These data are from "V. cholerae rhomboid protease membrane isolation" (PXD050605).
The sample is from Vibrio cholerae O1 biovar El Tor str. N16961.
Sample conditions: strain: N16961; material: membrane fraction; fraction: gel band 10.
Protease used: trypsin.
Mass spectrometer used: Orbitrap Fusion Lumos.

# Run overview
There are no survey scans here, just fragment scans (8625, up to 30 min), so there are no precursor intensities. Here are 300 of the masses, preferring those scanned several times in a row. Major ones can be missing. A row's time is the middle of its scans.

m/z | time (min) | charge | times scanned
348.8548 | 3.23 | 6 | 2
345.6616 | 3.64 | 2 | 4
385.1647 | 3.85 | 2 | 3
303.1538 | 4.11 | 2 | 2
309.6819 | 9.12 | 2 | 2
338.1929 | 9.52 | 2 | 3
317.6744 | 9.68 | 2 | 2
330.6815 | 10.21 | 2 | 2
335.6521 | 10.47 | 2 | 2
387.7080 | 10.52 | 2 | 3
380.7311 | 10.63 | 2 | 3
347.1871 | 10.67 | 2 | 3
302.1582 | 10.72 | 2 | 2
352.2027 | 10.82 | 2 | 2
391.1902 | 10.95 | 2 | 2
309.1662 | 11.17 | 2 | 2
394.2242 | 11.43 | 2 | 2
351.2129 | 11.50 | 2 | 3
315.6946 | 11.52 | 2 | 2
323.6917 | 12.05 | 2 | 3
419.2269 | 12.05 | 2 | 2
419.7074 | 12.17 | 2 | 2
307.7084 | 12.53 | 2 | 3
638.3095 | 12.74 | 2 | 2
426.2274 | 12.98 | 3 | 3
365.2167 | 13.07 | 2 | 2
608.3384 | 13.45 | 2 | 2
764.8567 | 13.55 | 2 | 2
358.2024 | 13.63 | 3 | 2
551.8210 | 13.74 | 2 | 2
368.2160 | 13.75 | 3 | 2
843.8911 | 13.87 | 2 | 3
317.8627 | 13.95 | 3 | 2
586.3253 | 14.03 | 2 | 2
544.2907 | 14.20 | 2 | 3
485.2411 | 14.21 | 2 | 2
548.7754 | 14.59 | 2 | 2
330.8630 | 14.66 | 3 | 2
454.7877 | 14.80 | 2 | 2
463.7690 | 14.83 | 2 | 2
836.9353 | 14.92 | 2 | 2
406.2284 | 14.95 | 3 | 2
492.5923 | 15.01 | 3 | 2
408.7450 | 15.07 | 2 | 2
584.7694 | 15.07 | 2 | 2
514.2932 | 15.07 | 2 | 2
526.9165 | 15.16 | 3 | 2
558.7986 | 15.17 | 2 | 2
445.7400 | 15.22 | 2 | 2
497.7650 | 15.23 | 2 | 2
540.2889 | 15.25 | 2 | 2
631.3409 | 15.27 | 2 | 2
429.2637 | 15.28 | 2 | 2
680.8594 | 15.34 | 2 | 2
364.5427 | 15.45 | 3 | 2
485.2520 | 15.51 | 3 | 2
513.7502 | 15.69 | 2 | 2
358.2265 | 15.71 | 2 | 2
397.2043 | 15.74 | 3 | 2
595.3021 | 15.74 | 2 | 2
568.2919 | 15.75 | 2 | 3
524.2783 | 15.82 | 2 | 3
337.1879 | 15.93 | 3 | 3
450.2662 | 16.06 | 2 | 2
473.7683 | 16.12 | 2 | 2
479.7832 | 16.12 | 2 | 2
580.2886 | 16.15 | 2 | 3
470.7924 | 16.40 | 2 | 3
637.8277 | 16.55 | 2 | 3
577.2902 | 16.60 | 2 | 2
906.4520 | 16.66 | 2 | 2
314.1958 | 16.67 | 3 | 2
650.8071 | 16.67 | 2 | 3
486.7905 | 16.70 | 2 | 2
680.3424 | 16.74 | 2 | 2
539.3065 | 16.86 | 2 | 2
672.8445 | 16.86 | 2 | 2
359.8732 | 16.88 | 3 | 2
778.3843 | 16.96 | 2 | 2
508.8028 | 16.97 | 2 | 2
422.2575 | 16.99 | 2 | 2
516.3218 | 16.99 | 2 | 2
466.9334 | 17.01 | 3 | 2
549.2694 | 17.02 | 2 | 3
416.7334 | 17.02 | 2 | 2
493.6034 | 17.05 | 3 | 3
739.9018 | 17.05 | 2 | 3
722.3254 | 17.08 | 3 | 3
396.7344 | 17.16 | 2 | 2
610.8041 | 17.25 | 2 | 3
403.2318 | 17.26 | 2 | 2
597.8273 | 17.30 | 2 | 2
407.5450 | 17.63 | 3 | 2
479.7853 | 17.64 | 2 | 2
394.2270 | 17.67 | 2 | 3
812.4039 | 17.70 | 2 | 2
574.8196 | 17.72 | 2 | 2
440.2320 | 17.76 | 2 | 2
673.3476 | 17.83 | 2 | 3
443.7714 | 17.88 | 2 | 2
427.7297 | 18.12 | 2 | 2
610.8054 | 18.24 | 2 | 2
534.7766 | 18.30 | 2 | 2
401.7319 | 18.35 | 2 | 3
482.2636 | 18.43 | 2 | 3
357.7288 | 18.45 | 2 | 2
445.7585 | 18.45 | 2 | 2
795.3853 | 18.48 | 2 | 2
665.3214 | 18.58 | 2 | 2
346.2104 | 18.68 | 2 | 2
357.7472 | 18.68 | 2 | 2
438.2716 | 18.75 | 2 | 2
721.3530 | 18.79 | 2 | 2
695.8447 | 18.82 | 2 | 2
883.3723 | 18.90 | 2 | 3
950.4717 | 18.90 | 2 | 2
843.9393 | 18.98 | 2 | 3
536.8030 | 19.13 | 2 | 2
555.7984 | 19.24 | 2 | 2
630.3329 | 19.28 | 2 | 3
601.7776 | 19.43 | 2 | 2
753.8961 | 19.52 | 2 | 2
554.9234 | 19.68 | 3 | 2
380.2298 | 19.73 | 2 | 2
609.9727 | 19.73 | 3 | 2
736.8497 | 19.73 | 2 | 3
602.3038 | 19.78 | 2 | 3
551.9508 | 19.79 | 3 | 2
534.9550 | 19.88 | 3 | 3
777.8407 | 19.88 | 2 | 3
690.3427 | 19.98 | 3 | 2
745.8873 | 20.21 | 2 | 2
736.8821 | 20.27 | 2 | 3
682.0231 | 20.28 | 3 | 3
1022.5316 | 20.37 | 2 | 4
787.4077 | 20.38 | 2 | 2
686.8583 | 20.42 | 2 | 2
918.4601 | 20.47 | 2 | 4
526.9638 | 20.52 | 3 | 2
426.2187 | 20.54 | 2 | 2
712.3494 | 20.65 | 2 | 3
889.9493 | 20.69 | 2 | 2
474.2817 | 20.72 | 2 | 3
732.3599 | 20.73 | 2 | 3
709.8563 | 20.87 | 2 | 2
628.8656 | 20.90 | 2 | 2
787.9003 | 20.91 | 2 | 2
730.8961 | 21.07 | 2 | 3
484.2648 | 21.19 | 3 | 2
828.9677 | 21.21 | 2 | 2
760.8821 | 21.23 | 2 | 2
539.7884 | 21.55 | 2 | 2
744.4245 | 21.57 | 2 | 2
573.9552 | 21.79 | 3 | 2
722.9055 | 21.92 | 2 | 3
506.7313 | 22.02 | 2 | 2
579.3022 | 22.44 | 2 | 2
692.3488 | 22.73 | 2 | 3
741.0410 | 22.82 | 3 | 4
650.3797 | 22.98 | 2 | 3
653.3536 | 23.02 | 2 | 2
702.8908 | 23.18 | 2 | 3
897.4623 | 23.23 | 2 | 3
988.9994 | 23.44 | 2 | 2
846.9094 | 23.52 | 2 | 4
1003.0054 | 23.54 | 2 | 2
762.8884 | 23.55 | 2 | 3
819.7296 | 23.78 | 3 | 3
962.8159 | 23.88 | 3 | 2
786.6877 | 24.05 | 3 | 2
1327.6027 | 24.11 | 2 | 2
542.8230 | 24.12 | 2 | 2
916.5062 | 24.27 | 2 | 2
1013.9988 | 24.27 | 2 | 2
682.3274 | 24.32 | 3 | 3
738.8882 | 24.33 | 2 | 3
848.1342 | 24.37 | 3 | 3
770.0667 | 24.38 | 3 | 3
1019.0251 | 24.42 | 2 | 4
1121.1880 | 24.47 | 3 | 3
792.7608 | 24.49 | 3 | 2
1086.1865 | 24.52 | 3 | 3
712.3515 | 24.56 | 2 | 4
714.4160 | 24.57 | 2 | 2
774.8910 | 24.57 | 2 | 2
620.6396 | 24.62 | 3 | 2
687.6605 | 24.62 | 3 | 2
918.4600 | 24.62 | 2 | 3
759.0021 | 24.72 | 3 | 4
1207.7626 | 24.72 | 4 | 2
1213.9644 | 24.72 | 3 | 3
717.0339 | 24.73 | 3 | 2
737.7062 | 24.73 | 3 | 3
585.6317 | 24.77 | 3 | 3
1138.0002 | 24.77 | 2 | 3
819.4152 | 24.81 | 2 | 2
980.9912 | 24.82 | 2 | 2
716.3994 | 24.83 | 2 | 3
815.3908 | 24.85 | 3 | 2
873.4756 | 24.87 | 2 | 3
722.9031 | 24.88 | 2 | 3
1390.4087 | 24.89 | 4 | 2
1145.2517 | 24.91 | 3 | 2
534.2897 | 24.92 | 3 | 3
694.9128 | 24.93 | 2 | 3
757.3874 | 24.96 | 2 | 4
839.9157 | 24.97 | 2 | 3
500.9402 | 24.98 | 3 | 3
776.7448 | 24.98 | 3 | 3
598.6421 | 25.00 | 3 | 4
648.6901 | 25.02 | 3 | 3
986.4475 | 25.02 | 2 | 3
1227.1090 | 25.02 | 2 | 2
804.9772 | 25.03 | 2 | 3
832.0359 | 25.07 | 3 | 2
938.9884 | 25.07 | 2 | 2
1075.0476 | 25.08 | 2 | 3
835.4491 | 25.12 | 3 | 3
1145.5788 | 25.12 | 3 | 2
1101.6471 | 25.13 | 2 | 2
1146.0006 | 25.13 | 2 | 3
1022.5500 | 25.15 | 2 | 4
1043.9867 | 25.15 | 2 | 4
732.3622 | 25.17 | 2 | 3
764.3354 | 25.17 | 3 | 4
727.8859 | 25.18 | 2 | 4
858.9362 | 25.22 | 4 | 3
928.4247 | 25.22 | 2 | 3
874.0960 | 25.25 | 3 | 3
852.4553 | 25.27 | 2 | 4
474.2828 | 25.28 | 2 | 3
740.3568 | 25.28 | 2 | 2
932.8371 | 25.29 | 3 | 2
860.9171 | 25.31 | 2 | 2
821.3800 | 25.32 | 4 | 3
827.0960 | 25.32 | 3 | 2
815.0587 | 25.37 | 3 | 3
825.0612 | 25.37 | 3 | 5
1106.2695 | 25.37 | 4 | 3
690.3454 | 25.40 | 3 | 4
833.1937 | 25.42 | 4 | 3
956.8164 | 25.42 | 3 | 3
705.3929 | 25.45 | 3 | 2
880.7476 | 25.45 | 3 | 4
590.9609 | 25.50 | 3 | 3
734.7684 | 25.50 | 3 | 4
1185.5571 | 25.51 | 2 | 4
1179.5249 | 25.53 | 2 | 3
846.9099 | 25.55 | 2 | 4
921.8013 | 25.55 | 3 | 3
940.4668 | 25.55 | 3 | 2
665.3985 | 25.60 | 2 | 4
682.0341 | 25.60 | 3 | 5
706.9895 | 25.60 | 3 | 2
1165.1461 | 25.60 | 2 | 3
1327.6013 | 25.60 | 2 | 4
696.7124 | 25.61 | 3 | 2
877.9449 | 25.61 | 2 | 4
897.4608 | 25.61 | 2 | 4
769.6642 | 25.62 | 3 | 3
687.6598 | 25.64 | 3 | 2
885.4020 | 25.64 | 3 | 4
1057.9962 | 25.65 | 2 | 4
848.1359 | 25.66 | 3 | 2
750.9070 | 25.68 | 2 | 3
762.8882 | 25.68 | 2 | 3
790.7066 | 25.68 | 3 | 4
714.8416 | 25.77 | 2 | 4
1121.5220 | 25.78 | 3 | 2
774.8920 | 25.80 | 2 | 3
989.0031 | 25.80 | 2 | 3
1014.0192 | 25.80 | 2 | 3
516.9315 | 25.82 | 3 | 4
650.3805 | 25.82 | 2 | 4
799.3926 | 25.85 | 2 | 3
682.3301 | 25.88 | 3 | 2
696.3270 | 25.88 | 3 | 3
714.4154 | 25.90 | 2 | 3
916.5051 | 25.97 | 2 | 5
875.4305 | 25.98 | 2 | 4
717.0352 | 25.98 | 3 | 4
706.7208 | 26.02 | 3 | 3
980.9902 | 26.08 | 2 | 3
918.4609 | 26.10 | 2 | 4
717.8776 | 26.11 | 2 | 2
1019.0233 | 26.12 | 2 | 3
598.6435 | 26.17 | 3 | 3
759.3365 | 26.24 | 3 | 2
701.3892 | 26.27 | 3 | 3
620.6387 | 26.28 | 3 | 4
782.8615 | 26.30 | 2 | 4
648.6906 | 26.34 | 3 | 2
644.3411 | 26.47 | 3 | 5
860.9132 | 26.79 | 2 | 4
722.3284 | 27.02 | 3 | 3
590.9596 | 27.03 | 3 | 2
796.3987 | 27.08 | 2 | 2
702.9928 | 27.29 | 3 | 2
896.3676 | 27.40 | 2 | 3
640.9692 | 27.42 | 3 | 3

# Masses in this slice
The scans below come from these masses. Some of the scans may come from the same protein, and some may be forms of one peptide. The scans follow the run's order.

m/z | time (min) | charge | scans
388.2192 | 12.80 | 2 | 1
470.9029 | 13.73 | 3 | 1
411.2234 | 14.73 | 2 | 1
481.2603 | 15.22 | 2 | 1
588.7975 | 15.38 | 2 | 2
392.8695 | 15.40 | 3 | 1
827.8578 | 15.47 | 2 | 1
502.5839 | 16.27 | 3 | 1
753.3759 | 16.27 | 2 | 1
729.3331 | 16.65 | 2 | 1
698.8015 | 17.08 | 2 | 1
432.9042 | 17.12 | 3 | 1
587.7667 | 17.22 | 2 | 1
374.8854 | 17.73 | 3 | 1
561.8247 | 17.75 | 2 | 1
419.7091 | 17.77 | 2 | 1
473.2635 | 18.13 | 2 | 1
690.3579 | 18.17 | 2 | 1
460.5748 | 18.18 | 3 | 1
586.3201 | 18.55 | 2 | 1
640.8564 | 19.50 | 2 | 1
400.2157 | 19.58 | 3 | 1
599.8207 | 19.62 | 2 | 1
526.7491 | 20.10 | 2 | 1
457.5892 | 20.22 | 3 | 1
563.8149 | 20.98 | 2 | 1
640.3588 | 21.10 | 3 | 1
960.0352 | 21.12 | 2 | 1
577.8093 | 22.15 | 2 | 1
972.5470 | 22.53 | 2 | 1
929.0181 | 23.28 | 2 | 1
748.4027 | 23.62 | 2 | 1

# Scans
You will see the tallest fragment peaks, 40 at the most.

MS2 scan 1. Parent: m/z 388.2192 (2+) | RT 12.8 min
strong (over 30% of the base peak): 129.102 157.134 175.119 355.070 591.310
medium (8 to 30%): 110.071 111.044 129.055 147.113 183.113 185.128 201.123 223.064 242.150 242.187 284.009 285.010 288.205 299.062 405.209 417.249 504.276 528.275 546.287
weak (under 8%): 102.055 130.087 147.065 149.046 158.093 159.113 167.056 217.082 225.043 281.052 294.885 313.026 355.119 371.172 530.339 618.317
Best hit: AISVTER (tentative)
Protein: Glycine--tRNA ligase alpha subunit (glyQ, Q9KVW7), if the peptide is right
Fragment ions:
y_1: 175.12
y_3: 405.21
y_4: 504.28
y_5: 591.31
b_2: 185.13
y_1-NH3: 158.09
a_2: 157.13
immonium E: 102.06

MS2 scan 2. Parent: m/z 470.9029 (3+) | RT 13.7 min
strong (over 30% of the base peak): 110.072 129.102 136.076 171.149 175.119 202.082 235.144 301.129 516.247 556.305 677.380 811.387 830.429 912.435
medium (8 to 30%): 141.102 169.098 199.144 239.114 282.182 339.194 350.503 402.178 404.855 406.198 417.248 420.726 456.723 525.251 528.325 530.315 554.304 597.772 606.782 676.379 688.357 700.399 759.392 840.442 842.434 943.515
Best hit: VVYHTPC[+57.0215]HLER (firm)
Protein: Anaerobic glycerol-3-phosphate dehydrogenase, subunit C (VC_A0749, Q9KLJ5)
Fragment ions:
y_1: 175.12
y_3: 417.25
y_4: 554.30
y_6: 811.39
y_6++: 406.20
y_7: 912.44
y_7++: 456.72
y_8++: 525.25
y_8+++: 350.50
y_9++: 606.78
y_9+++: 404.86
b_2: 199.14
y_8-H2O++: 516.25
y_9-H2O++: 597.77
a_2: 171.15
internal HT: 239.11
internal YH: 301.13
internal YHT: 402.18
immonium H: 110.07
immonium Y: 136.08

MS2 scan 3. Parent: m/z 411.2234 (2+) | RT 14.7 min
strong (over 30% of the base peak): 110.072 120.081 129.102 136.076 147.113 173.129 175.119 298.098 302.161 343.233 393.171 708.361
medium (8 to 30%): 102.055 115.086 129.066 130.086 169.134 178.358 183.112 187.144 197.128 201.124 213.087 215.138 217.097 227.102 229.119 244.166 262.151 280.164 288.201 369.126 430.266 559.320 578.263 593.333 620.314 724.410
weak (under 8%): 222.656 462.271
Best hit: IDYSPVK (firm)
Protein: Fumarate reductase flavoprotein subunit (VC_2656, Q9KNS5)
Fragment ions:
y_1: 147.11
y_3: 343.23
y_4: 430.27
y_5: 593.33
y_6: 708.36
b_2: 229.12
y_1-H2O: 129.10
y_1-NH3: 130.09
a_2: 201.12
immonium Y: 136.08

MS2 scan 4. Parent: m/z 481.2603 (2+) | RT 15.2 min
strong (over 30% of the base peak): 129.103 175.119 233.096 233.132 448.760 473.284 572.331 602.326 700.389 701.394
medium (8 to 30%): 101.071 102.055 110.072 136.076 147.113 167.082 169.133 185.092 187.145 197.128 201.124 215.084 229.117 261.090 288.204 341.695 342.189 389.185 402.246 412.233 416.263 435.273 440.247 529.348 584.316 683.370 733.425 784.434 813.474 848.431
Best hit: IGDM[+15.9949]IAVAR (good)
Protein: Anaerobic glycerol-3-phosphate dehydrogenase, subunit C (VC_A0749, Q9KLJ5)
Fragment ions:
y_1: 175.12
y_4: 416.26
y_5: 529.35
y_8: 848.43
y_8-CH4SO: 784.43
Further peaks fit a co-eluting peptide: M[+15.9949]LQHFIR [z=2] - y_2 288.20, b_3 389.19, y_3 435.27, y_4 572.33, y_5 700.39, y_6 813.47

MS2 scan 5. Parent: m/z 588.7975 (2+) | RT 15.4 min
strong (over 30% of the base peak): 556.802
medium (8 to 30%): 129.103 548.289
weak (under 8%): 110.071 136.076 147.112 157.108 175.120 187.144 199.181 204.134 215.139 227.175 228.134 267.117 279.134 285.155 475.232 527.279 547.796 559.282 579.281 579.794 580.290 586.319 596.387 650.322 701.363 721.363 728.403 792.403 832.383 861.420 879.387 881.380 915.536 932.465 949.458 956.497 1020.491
Best hit: RPSM[+15.9949]TGWIGR (good)
Protein: Cell division protein FtsA (ftsA, Q9KPH0)
Fragment ions:
y_1: 175.12
y_9: 1020.49
b_7: 832.38
y_1-H2O: 157.11
y_9-CH4SO: 956.50
precursor-CH4SO++: 556.80
precursor-H2O++: 579.79
precursor-NH3++: 580.29

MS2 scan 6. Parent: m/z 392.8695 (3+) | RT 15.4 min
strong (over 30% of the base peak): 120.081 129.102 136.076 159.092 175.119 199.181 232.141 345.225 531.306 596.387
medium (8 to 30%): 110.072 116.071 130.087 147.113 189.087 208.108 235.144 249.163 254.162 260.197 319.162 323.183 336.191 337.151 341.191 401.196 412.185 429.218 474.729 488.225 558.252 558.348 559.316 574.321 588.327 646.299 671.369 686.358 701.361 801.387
Best hit: RPSM[+15.9949]TGWIGR (firm)
Protein: Cell division protein FtsA (ftsA, Q9KPH0)
Fragment ions:
y_1: 175.12
y_2: 232.14
y_3: 345.23
y_4: 531.31
y_5: 588.33
b_2: 254.16
b_3: 341.19
b_4: 488.23
b_6: 646.30
y_6-H2O: 671.37
b_3-H2O: 323.18
immonium W: 159.09

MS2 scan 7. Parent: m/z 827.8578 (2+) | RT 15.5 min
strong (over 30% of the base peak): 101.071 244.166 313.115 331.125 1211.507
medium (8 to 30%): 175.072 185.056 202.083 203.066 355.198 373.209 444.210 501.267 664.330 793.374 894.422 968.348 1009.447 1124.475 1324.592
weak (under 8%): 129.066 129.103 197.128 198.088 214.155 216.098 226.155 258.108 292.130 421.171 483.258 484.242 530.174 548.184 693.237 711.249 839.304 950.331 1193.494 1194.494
Best hit: DSQISDDTEYQEPK (firm)
Protein: Cell division protein FtsA (ftsA, Q9KPH0)
Fragment ions:
y_2: 244.17
y_3: 373.21
y_4: 501.27
y_5: 664.33
y_6: 793.37
y_7: 894.42
y_8: 1009.45
y_9: 1124.48
y_10: 1211.51
y_11: 1324.59
b_2: 203.07
b_3: 331.13
b_4: 444.21
y_1-H2O: 129.10
y_2-H2O: 226.16
y_3-H2O: 355.20
y_4-H2O: 483.26
y_4-NH3: 484.24
y_10-H2O: 1193.49
b_2-H2O: 185.06
b_3-H2O: 313.12
a_2: 175.07
internal SQ-H2O: 198.09
internal SQ: 216.10
internal QE: 258.11
internal YQ: 292.13
internal EYQ: 421.17
immonium Q: 101.07
y_10-H2O isotope: 1194.49

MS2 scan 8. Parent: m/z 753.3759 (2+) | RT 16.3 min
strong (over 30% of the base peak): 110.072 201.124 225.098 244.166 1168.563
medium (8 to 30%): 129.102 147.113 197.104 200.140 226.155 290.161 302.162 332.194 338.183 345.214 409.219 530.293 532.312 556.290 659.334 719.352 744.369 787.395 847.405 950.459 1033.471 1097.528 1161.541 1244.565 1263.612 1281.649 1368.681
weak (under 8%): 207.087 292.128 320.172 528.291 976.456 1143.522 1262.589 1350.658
Best hit: HSLAFYQEGQTPK (firm)
Protein: Fumarate reductase flavoprotein subunit (VC_2656, Q9KNS5)
Fragment ions:
y_1: 147.11
y_2: 244.17
y_3: 345.21
y_5: 530.29
y_6: 659.33
y_7: 787.40
y_8: 950.46
y_9: 1097.53
y_10: 1168.56
y_11: 1281.65
y_12: 1368.68
b_2: 225.10
b_3: 338.18
b_4: 409.22
b_5: 556.29
b_6: 719.35
b_7: 847.41
b_8: 976.46
b_9: 1033.47
b_10: 1161.54
b_11: 1262.59
y_1-H2O: 129.10
y_2-H2O: 226.16
b_2-H2O: 207.09
b_3-H2O: 320.17
b_10-H2O: 1143.52
b_11-H2O: 1244.57
a_2: 197.10
a_5: 528.29
precursor-H2O++: 744.37
internal SL: 201.12
internal YQ: 292.13
immonium H: 110.07

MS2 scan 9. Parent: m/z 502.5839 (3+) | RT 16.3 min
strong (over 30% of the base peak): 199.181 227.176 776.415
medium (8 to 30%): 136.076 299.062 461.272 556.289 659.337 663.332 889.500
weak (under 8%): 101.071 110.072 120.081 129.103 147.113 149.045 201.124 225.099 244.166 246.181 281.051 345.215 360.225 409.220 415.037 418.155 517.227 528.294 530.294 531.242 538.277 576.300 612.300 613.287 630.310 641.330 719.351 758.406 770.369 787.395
The same neutral mass as scan 8, in a different charge state and at about the same time. Recurring here: scan 8's b_5, b_6, y_1, y_2, y_3, y_5, y_6 and y_7.
Best hit: HSLAFYQEGQTPK (firm)
Protein: Fumarate reductase flavoprotein subunit (VC_2656, Q9KNS5)
Fragment ions:
y_1: 147.11
y_2: 244.17
y_3: 345.22
y_5: 530.29
y_6: 659.34
y_7: 787.40
y_11++: 641.33
b_2: 225.10
b_4: 409.22
b_5: 556.29
b_6: 719.35
y_1-H2O: 129.10
y_7-NH3: 770.37
b_5-H2O: 538.28
a_5: 528.29
immonium Q: 101.07
immonium H: 110.07
immonium F: 120.08
immonium Y: 136.08
Further peaks fit a co-eluting peptide: IILSDTNVK [z=2] - b_2 227.18, y_2 246.18, y_3 360.23, y_4 461.27, y_5 576.30, y_6 663.33, y_7 776.42, y_8 889.50

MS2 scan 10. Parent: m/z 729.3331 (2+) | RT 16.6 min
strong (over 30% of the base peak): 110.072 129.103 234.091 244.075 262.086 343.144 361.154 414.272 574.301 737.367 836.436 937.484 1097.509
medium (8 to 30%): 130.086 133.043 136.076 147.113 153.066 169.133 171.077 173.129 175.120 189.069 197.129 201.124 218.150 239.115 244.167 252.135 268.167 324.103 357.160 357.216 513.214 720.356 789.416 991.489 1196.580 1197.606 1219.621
Best hit: C[+57.0215]TVC[+57.0215]TVYC[+57.0215]PVAK (firm)
Protein: Anaerobic glycerol-3-phosphate dehydrogenase, subunit C (VC_A0749, Q9KLJ5)
Fragment ions:
y_1: 147.11
y_2: 218.15
y_4: 414.27
y_5: 574.30
y_6: 737.37
y_7: 836.44
y_8: 937.48
y_9: 1097.51
y_10: 1196.58
b_2: 262.09
b_3: 361.15
y_1-H2O: 129.10
y_1-NH3: 130.09
y_2-NH3: 201.12
b_2-H2O: 244.08
b_3-H2O: 343.14
a_1: 133.04
a_2: 234.09
internal PV-CO: 169.13
internal PV: 197.13
internal PVA: 268.17
internal YC[+57.0215]: 324.10
internal C[+57.0215]PV: 357.16
immonium Y: 136.08

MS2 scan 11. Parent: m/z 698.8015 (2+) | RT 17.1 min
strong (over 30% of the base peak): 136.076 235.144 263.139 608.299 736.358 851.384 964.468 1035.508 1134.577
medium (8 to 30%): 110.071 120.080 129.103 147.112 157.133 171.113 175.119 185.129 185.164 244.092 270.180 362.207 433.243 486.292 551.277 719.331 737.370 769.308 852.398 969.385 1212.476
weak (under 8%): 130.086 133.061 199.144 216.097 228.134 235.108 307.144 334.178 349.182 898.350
Best hit: AIDQAEMMAEC[+57.0215]K (good)
Protein: Cell division protein FtsA (ftsA, Q9KPH0)
Fragment ions:
y_1: 147.11
y_2: 307.14
y_6: 769.31
y_7: 898.35
y_8: 969.39
y_10: 1212.48
b_2: 185.13
y_1-H2O: 129.10
y_1-NH3: 130.09
a_2: 157.13

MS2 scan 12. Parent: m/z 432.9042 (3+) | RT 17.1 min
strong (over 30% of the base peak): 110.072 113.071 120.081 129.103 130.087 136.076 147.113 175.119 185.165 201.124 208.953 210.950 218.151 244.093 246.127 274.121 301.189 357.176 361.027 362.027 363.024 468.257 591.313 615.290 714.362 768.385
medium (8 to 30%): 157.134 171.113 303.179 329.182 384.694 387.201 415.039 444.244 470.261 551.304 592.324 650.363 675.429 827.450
Best hit: LGADLIVM[+15.9949]PSHK (firm)
Protein: Universal stress protein (VC_0428, Q9KUT7)
Fragment ions:
y_1: 147.11
y_4: 468.26
y_5: 615.29
y_6: 714.36
y_7: 827.45
b_2: 171.11
b_4: 357.18
b_5: 470.26
y_1-H2O: 129.10
y_1-NH3: 130.09
y_6-CH4SO: 650.36
a_4: 329.18
internal GAD: 244.09
immonium H: 110.07

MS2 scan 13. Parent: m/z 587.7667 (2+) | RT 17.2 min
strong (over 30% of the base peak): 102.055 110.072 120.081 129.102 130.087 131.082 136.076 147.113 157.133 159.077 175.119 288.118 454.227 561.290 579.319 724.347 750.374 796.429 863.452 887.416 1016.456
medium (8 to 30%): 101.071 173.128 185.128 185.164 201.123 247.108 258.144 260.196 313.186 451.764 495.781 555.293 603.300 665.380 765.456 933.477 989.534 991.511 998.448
Best hit: SAEYYDDALK (firm)
Protein: Anaerobic glycerol-3-phosphate dehydrogenase, subunit C (VC_A0749, Q9KLJ5)
Fragment ions:
y_1: 147.11
y_2: 260.20
y_5: 561.29
y_6: 724.35
y_7: 887.42
y_8: 1016.46
b_2: 159.08
b_3: 288.12
y_1-H2O: 129.10
y_1-NH3: 130.09
y_8-H2O: 998.45
a_2: 131.08
internal AL-CO: 157.13
internal AL: 185.13
immonium E: 102.06
immonium Y: 136.08

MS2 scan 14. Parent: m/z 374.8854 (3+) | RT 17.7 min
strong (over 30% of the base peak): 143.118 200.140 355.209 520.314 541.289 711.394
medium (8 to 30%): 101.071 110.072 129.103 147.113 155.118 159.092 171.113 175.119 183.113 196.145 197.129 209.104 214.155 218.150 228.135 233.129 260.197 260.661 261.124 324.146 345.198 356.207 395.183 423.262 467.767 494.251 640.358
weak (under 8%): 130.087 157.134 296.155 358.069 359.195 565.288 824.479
Best hit: AVQLAVWHAK (firm)
Protein: Universal stress protein (VC_0428, Q9KUT7)
Fragment ions:
y_1: 147.11
y_2: 218.15
y_3: 355.21
y_4: 541.29
y_5: 640.36
y_6: 711.39
y_7: 824.48
b_2: 171.11
y_1-H2O: 129.10
y_1-NH3: 130.09
y_2-H2O: 200.14
a_2: 143.12
internal HA: 209.10
internal VQ: 228.14
internal WH: 324.15
internal WHA: 395.18
internal AVWH: 494.25
immonium Q: 101.07
immonium H: 110.07
immonium W: 159.09

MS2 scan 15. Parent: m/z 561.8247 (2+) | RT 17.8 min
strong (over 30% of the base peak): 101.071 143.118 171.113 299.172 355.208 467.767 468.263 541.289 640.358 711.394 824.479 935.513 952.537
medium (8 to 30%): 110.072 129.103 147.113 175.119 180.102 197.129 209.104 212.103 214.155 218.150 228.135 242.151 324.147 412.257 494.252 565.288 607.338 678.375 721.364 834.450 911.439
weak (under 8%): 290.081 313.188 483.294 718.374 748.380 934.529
Same neutral mass as scan 14, at another charge and at about the same time. Shared peaks include scan 14's b_2, y_1, y_2, y_3, y_4, y_5, y_6 and y_7.
Best hit: AVQLAVWHAK (firm)
Protein: Universal stress protein (VC_0428, Q9KUT7)
Fragment ions:
y_1: 147.11
y_2: 218.15
y_3: 355.21
y_4: 541.29
y_5: 640.36
y_6: 711.39
y_7: 824.48
y_8: 952.54
b_2: 171.11
b_3: 299.17
b_4: 412.26
b_5: 483.29
y_1-H2O: 129.10
y_8-NH3: 935.51
y_8-NH3++: 468.26
a_2: 143.12
internal HA: 209.10
internal QL-CO: 214.16
internal VQ: 228.14
internal QL: 242.15
internal QLA: 313.19
internal WH: 324.15
internal AVWH: 494.25
immonium Q: 101.07
immonium H: 110.07

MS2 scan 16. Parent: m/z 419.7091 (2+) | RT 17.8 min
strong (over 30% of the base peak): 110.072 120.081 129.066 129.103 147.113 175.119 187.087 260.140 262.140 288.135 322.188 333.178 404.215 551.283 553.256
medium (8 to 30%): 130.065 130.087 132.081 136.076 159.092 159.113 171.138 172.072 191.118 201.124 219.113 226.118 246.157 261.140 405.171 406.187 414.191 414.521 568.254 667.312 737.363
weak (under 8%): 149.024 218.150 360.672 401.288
Best hit: TWFAADK (firm)
Protein: Fumarate reductase flavoprotein subunit (VC_2656, Q9KNS5)
Fragment ions:
y_1: 147.11
y_2: 262.14
y_3: 333.18
y_4: 404.22
y_5: 551.28
y_6: 737.36
b_2: 288.14
y_1-H2O: 129.10
y_1-NH3: 130.09
y_6-NH3++: 360.67
a_2: 260.14
internal FA-CO: 191.12
internal FA: 219.11
immonium F: 120.08
immonium W: 159.09

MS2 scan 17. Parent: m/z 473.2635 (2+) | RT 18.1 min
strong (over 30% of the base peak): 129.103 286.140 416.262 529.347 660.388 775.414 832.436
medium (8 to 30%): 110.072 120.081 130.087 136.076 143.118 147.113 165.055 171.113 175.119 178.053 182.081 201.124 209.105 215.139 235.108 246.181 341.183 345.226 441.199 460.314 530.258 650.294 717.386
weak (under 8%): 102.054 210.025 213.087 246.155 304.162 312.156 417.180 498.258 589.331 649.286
Compared with scan 4, the neutral mass is about 15.99 Da lighter. Shared peaks include scan 4's y_1, y_4 and y_5. Shifted by that mass: scan 4's y_8 to 832.44.
Best hit: IGDMIAVAR (firm)
Protein: Anaerobic glycerol-3-phosphate dehydrogenase, subunit C (VC_A0749, Q9KLJ5)
Fragment ions:
y_1: 175.12
y_2: 246.16
y_3: 345.23
y_4: 416.26
y_5: 529.35
y_6: 660.39
y_7: 775.41
y_8: 832.44
b_2: 171.11
b_3: 286.14
b_4: 417.18
a_2: 143.12

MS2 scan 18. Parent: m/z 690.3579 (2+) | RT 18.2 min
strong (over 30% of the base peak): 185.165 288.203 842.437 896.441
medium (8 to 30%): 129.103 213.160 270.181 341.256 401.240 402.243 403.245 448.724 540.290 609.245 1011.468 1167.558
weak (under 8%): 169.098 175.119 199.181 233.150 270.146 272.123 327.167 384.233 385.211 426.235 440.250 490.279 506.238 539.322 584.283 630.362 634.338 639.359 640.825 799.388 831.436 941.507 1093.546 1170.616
Best hit: VLGVDPC[+57.0215]VHDIR (firm)
Protein: Glycine--tRNA ligase alpha subunit (glyQ, Q9KVW7)
Fragment ions:
y_1: 175.12
y_2: 288.20
y_4: 540.29
y_5: 639.36
y_6: 799.39
y_7: 896.44
y_7++: 448.72
y_8: 1011.47
y_8++: 506.24
y_10: 1167.56
y_10++: 584.28
y_11++: 640.83
b_2: 213.16
b_3: 270.18
a_2: 185.17
internal GVD: 272.12
internal LGVD: 385.21
internal PC[+57.0215]VHD: 609.25
Further peaks fit a co-eluting peptide: LPTQVPDIGQANK [z=2] - b_4 440.25, b_5 539.32, y_6 630.36, y_8 842.44, y_9 941.51, y_11 1170.62

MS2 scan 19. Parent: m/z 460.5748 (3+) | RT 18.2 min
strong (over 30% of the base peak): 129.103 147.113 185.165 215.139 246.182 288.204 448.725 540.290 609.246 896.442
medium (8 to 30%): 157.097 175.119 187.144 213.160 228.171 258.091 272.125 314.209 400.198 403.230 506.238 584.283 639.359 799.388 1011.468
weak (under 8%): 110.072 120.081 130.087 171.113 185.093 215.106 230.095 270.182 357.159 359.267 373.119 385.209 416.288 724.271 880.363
The same neutral mass as scan 18, in a different charge state and at about the same time. The peaks in common include that scan's y_4, y_5, y_6, y_7, y_7++, y_8, y_8++ and y_10++.
Best hit: VLGVDPC[+57.0215]VHDIR (firm)
Protein: Glycine--tRNA ligase alpha subunit (glyQ, Q9KVW7)
Fragment ions:
y_1: 175.12
y_2: 288.20
y_3: 403.23
y_4: 540.29
y_5: 639.36
y_6: 799.39
y_6++: 400.20
y_7: 896.44
y_7++: 448.73
y_8: 1011.47
y_8++: 506.24
y_10++: 584.28
b_2: 213.16
b_3: 270.18
a_2: 185.17
internal GV-CO: 129.10
internal GV: 157.10
internal LG: 171.11
internal PC[+57.0215]-CO: 230.10
internal PC[+57.0215]: 258.09
internal GVD: 272.13
internal PC[+57.0215]V: 357.16
internal DPC[+57.0215]: 373.12
internal LGVD: 385.21
internal PC[+57.0215]VHD: 609.25
immonium H: 110.07

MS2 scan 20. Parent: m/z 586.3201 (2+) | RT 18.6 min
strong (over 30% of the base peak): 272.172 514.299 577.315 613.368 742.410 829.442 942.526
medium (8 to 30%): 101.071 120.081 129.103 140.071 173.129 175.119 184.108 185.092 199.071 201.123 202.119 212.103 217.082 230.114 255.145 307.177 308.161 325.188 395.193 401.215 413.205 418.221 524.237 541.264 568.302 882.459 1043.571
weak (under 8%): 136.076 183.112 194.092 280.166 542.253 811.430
Best hit: QTLSEVIEPR (firm)
Protein: Cell division protein FtsA (ftsA, Q9KPH0)
Fragment ions:
y_1: 175.12
y_2: 272.17
y_3: 401.22
y_4: 514.30
y_5: 613.37
y_6: 742.41
y_7: 829.44
y_8: 942.53
y_9: 1043.57
b_2: 230.11
y_2-NH3: 255.15
y_7-H2O: 811.43
b_2-H2O: 212.10
b_3-H2O: 325.19
b_4-NH3: 413.21
b_5-H2O: 541.26
b_8-H2O: 882.46
a_1: 101.07
a_2: 202.12
precursor-H2O++: 577.32
internal LS-CO: 173.13
internal LS-H2O: 183.11
internal SE-H2O: 199.07
internal LS: 201.12
internal SE: 217.08

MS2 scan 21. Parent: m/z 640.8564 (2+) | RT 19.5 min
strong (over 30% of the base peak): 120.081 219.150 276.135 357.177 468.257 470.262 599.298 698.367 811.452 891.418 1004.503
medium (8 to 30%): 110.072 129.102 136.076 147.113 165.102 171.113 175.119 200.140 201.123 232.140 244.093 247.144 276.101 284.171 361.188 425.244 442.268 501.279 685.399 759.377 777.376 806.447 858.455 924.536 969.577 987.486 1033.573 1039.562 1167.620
Relative to scan 12, the neutral mass is about 15.99 Da lighter. Recurring here: scan 12's b_2, b_4, b_5, y_1 and y_4. Moved by the same mass: scan 12's y_5 to 599.30, y_6 to 698.37, y_7 to 811.45.
Best hit: LGADLIVMPSHK (firm)
Protein: Universal stress protein (VC_0428, Q9KUT7)
Fragment ions:
y_1: 147.11
y_2: 284.17
y_4: 468.26
y_5: 599.30
y_6: 698.37
y_7: 811.45
y_8: 924.54
y_9: 1039.56
y_11: 1167.62
b_2: 171.11
b_4: 357.18
b_5: 470.26
y_1-H2O: 129.10
a_5: 442.27
internal GAD: 244.09
immonium H: 110.07

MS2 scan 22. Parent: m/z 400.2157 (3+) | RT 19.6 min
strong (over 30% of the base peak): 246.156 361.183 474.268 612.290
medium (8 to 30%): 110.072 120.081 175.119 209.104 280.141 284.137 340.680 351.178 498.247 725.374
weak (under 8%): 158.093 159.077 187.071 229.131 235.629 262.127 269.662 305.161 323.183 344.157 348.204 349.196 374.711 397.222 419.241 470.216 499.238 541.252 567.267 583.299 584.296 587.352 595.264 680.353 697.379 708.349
Best hit: AAHAFNLLDAR (firm)
Protein: Glycine--tRNA ligase alpha subunit (glyQ, Q9KVW7)
Fragment ions:
y_1: 175.12
y_2: 246.16
y_3: 361.18
y_4: 474.27
y_5: 587.35
b_3: 280.14
b_4: 351.18
b_5: 498.25
b_6: 612.29
b_7: 725.37
y_1-NH3: 158.09
y_2-NH3: 229.13
y_3-NH3: 344.16
b_3-H2O: 262.13
b_6-NH3: 595.26
b_7-NH3: 708.35
a_4: 323.18
a_6: 584.30
a_7: 697.38
internal DA-CO: 159.08
internal DA: 187.07
internal AH: 209.10
internal HAFN: 470.22
immonium H: 110.07
immonium F: 120.08

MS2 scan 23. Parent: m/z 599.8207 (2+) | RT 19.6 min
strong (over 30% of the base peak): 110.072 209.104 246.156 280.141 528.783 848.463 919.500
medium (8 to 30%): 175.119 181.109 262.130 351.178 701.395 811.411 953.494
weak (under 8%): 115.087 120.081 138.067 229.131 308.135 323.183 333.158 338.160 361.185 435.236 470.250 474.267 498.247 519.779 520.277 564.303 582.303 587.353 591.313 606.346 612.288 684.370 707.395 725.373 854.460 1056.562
Same neutral mass as scan 22, in a different charge state and at about the same time. The peaks in common include that scan's b_5, b_6, b_7, y_1, y_2, y_3, y_4 and y_5.
Best hit: AAHAFNLLDAR (firm)
Protein: Glycine--tRNA ligase alpha subunit (glyQ, Q9KVW7)
Fragment ions:
y_1: 175.12
y_2: 246.16
y_3: 361.19
y_4: 474.27
y_5: 587.35
y_6: 701.40
y_7: 848.46
y_8: 919.50
y_9: 1056.56
y_9++: 528.78
y_10++: 564.30
b_3: 280.14
b_4: 351.18
b_5: 498.25
b_6: 612.29
b_7: 725.37
y_2-NH3: 229.13
y_6-NH3: 684.37
y_9-H2O++: 519.78
b_3-H2O: 262.13
a_2: 115.09
a_4: 323.18
a_5: 470.25
precursor-NH3++: 591.31
internal AH-CO: 181.11
internal AH: 209.10
internal AFN: 333.16
immonium H: 110.07
immonium F: 120.08
y_9-H2O++ isotope: 520.28

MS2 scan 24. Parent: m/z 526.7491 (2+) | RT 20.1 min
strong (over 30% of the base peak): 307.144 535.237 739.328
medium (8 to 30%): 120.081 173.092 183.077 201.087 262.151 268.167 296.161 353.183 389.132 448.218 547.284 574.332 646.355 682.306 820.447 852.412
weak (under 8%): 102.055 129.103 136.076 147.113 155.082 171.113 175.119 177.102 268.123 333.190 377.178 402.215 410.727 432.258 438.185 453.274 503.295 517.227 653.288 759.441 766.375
Best hit: EALGFPMC[+57.0215]K (firm)
Protein: Glycine--tRNA ligase alpha subunit (glyQ, Q9KVW7)
Fragment ions:
y_1: 147.11
y_2: 307.14
y_3: 438.19
y_4: 535.24
y_4++: 268.12
y_5: 682.31
y_6: 739.33
y_7: 852.41
b_2: 201.09
y_1-H2O: 129.10
y_4-H2O: 517.23
b_2-H2O: 183.08
b_3-H2O: 296.16
b_4-H2O: 353.18
a_1: 102.06
a_2: 173.09
internal LG: 171.11
internal PMC[+57.0215]: 389.13
immonium F: 120.08
Further peaks fit a co-eluting peptide: KRPFYQIVVADSR [z=3] - y_1 175.12, y_2 262.15, y_3 377.18, y_4 448.22, y_5 547.28, y_6 646.36, y_7 759.44, b_6 820.45

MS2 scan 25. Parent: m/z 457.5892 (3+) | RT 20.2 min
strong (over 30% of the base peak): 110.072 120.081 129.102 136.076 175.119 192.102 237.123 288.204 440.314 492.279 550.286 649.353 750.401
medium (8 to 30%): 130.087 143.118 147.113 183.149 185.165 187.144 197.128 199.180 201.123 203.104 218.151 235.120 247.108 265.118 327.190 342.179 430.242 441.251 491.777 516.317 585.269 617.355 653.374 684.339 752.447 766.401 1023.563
Best hit: HPLGDVVHLDLR (firm)
Protein: Fumarate reductase flavoprotein subunit (VC_2656, Q9KNS5)
Fragment ions:
y_1: 175.12
y_2: 288.20
y_4: 516.32
y_5: 653.37
y_5++: 327.19
y_6: 752.45
y_9: 1023.56
y_11++: 617.36
b_2: 235.12
immonium H: 110.07

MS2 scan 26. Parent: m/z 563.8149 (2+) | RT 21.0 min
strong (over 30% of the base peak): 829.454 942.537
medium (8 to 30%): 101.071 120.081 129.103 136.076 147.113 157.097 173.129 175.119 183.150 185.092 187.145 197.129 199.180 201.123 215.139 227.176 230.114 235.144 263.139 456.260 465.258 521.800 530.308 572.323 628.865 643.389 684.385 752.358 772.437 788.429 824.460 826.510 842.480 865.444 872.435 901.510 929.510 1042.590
Best hit: SPIGELIQNR (firm)
Protein: Ribosomal protein uL3 glutamine methyltransferase (prmB, Q9KQ83)
Fragment ions:
y_1: 175.12
y_4: 530.31
y_5: 643.39
y_6: 772.44
y_7: 829.45
y_8: 942.54
b_2: 185.09
a_2: 157.10
immonium Q: 101.07

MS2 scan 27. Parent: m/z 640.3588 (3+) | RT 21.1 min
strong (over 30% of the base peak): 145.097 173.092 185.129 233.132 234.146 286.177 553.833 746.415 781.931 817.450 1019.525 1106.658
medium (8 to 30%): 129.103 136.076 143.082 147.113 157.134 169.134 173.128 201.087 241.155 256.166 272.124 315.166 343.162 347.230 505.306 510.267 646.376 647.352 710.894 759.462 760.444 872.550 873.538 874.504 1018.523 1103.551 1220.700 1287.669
Best hit: TAIAAAEANPHLEVALISK (firm)
Protein: Fumarate reductase flavoprotein subunit (VC_2656, Q9KNS5)
Fragment ions:
y_1: 147.11
y_2: 234.15
y_3: 347.23
y_7: 759.46
y_8: 872.55
y_9++: 505.31
y_10: 1106.66
y_10++: 553.83
y_11: 1220.70
y_12++: 646.38
y_13++: 710.89
y_14++: 746.42
y_15++: 781.93
y_16++: 817.45
b_2: 173.09
b_3: 286.18
y_1-H2O: 129.10
a_2: 145.10
internal AA: 143.08
internal AI-CO: 157.13
internal AI: 185.13
internal AE: 201.09
internal AIA: 256.17
internal AAE: 272.12
internal AAAE: 343.16
internal PHLEVA: 647.35

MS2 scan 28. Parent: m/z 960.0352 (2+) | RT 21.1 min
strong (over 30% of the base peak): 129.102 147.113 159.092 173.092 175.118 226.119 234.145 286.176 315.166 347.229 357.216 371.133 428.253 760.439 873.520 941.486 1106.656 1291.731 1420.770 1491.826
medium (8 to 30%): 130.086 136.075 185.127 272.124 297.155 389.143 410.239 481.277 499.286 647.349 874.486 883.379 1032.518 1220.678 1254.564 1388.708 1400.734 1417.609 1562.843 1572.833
Same neutral mass as scan 27, in a different charge state and at about the same time. The peaks in common include scan 27's b_2, b_3, y_1, y_2, y_3, y_10 and y_11.
Best hit: TAIAAAEANPHLEVALISK (firm)
Protein: Fumarate reductase flavoprotein subunit (VC_2656, Q9KNS5)
Fragment ions:
y_1: 147.11
y_2: 234.15
y_3: 347.23
y_10: 1106.66
y_11: 1220.68
y_12: 1291.73
y_13: 1420.77
y_14: 1491.83
y_15: 1562.84
b_2: 173.09
b_3: 286.18
b_4: 357.22
b_5: 428.25
b_6: 499.29
b_14: 1388.71
b_16: 1572.83
y_1-H2O: 129.10
y_1-NH3: 130.09
b_5-H2O: 410.24
b_6-H2O: 481.28
internal AI: 185.13
internal AAE: 272.12
internal PHLEVA: 647.35

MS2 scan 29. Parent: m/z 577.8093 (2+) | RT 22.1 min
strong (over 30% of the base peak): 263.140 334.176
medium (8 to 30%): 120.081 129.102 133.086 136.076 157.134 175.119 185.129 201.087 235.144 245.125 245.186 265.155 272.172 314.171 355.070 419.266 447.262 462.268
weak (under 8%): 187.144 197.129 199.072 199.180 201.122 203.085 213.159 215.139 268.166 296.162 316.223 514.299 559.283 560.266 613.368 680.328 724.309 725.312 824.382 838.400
Compared with scan 20, the neutral mass is about 17.02 Da lighter. Recurring here: that scan's y_1, y_2, y_4 and y_5.
Best hit: [-17.0265]-QTLSEVIEPR (good)
Protein: Cell division protein FtsA (ftsA, Q9KPH0)
Fragment ions:
y_1: 175.12
y_2: 272.17
y_4: 514.30
y_5: 613.37

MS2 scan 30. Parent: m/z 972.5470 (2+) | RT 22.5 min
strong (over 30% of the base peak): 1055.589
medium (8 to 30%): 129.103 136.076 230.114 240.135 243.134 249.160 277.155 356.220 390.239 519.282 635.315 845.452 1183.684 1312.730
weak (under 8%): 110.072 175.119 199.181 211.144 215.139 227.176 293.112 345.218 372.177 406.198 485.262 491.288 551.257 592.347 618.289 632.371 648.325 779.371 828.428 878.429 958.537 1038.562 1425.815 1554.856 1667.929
Best hit: YLLELEKPLPLPAYER (firm)
Protein: Glycine--tRNA ligase alpha subunit (glyQ, Q9KVW7)
Fragment ions:
y_1: 175.12
y_5: 635.32
y_7: 845.45
y_8: 958.54
y_9: 1055.59
y_10: 1183.68
y_10++: 592.35
y_11: 1312.73
y_12: 1425.82
y_13: 1554.86
y_14: 1667.93
b_2: 277.16
b_3: 390.24
b_4: 519.28
b_5: 632.37
y_5-NH3: 618.29
y_7-NH3: 828.43
y_9-NH3: 1038.56
a_2: 249.16
a_4: 491.29
internal LL-CO: 199.18
internal PL: 211.14
internal LE-CO: 215.14
internal LL: 227.18
internal LE: 243.13
internal YE: 293.11
internal LLE: 356.22
internal ELE: 372.18
internal LELE: 485.26
immonium Y: 136.08

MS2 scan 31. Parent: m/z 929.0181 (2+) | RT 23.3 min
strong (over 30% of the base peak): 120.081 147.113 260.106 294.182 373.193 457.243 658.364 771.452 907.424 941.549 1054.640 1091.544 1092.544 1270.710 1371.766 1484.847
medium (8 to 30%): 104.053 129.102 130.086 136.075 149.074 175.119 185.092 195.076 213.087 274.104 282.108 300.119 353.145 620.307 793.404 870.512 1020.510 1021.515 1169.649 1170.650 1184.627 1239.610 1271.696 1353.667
Best hit: MQILTTDIAVIGAGGAGLR (firm)
Protein: Fumarate reductase flavoprotein subunit (VC_2656, Q9KNS5)
Fragment ions:
y_1: 175.12
y_8: 658.36
y_9: 771.45
y_10: 870.51
y_11: 941.55
y_12: 1054.64
y_13: 1169.65
y_14: 1270.71
y_15: 1371.77
y_16: 1484.85
b_2: 260.11
b_3: 373.19
immonium M: 104.05
y_13 isotope: 1170.65

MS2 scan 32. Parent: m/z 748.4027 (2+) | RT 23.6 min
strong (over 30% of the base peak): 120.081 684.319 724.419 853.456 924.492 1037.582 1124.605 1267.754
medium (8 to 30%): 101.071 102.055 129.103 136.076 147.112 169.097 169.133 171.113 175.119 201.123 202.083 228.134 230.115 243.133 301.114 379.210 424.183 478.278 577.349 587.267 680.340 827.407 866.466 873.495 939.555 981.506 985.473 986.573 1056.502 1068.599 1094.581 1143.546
Best hit: LGSNSLAEFVVFGR (good)
Protein: Fumarate reductase flavoprotein subunit (VC_2656, Q9KNS5)
Fragment ions:
y_1: 175.12
y_3: 379.21
y_4: 478.28
y_5: 577.35
y_6: 724.42
y_7: 853.46
y_8: 924.49
y_9: 1037.58
y_10: 1124.61
b_2: 171.11
internal SL: 201.12
internal SN: 202.08
immonium E: 102.06
immonium F: 120.08

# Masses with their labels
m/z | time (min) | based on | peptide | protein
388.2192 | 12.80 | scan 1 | AISVTER (uncertain) | glyQ, if the peptide is right
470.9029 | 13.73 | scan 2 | VVYHTPC[+57.0215]HLER | Anaerobic glycerol-3-phosphate dehydrogenase, subunit C (Q9KLJ5)
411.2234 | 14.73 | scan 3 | IDYSPVK | Fumarate reductase flavoprotein subunit (Q9KNS5)
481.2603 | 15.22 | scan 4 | IGDM[+15.9949]IAVAR | Anaerobic glycerol-3-phosphate dehydrogenase, subunit C (Q9KLJ5)
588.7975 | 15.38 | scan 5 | RPSM[+15.9949]TGWIGR | ftsA
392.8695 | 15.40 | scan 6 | RPSM[+15.9949]TGWIGR | ftsA
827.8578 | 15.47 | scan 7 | DSQISDDTEYQEPK | ftsA
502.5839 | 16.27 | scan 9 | HSLAFYQEGQTPK | Fumarate reductase flavoprotein subunit (Q9KNS5)
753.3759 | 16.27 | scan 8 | HSLAFYQEGQTPK | Fumarate reductase flavoprotein subunit (Q9KNS5)
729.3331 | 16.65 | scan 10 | C[+57.0215]TVC[+57.0215]TVYC[+57.0215]PVAK | Anaerobic glycerol-3-phosphate dehydrogenase, subunit C (Q9KLJ5)
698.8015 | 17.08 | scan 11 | AIDQAEMMAEC[+57.0215]K | ftsA
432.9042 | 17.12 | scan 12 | LGADLIVM[+15.9949]PSHK | Universal stress protein (Q9KUT7)
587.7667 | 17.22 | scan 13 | SAEYYDDALK | Anaerobic glycerol-3-phosphate dehydrogenase, subunit C (Q9KLJ5)
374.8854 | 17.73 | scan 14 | AVQLAVWHAK | Universal stress protein (Q9KUT7)
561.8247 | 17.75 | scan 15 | AVQLAVWHAK | Universal stress protein (Q9KUT7)
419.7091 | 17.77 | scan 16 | TWFAADK | Fumarate reductase flavoprotein subunit (Q9KNS5)
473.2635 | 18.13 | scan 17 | IGDMIAVAR | Anaerobic glycerol-3-phosphate dehydrogenase, subunit C (Q9KLJ5)
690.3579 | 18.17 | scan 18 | VLGVDPC[+57.0215]VHDIR | glyQ
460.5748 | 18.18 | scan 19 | VLGVDPC[+57.0215]VHDIR | glyQ
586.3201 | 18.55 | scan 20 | QTLSEVIEPR | ftsA
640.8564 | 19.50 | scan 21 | LGADLIVMPSHK | Universal stress protein (Q9KUT7)
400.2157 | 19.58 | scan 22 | AAHAFNLLDAR | glyQ
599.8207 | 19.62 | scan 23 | AAHAFNLLDAR | glyQ
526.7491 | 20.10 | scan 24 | EALGFPMC[+57.0215]K | glyQ
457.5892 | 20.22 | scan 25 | HPLGDVVHLDLR | Fumarate reductase flavoprotein subunit (Q9KNS5)
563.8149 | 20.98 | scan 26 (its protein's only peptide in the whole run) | SPIGELIQNR | prmB (rests on one peptide)
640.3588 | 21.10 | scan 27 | TAIAAAEANPHLEVALISK | Fumarate reductase flavoprotein subunit (Q9KNS5)
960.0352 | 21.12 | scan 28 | TAIAAAEANPHLEVALISK | Fumarate reductase flavoprotein subunit (Q9KNS5)
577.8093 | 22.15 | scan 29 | [-17.0265]-QTLSEVIEPR | ftsA
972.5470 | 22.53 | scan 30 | YLLELEKPLPLPAYER | glyQ
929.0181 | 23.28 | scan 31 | MQILTTDIAVIGAGGAGLR | Fumarate reductase flavoprotein subunit (Q9KNS5)
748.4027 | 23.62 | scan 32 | LGSNSLAEFVVFGR | Fumarate reductase flavoprotein subunit (Q9KNS5)

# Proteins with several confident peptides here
- Scans 2, 4, 10, 13 and 17: 4 peptides of Anaerobic glycerol-3-phosphate dehydrogenase, subunit C (VC_A0749, Q9KLJ5). These scans cover residues 21-32, 54-63, 81-89 and 305-315 of its 413 residues.
- Scans 3, 8, 9, 16, 25, 27, 28, 31 and 32: 7 peptides of Fumarate reductase flavoprotein subunit (VC_2656, Q9KNS5). These scans cover residues 1-38, 125-131, 307-318, 392-405 and 551-570 of its 602 residues.
- Scans 5, 6, 7, 11, 20 and 29: 4 peptides of Cell division protein FtsA (ftsA, Q9KPH0). These scans cover residues 64-75, 291-300 and 388-411 of its 420 residues.
- Scans 12, 14, 15 and 21: 2 peptides of Universal stress protein (VC_0428, Q9KUT7). These scans cover residues 20-29 and 103-114 of its 145 residues.
- Scans 18, 19, 22, 23, 24 and 30: 4 peptides of Glycine--tRNA ligase alpha subunit (glyQ, Q9KVW7). These scans cover residues 104-115, 232-247, 251-261 and 292-300 of its 305 residues. Scan 1 may belong here too.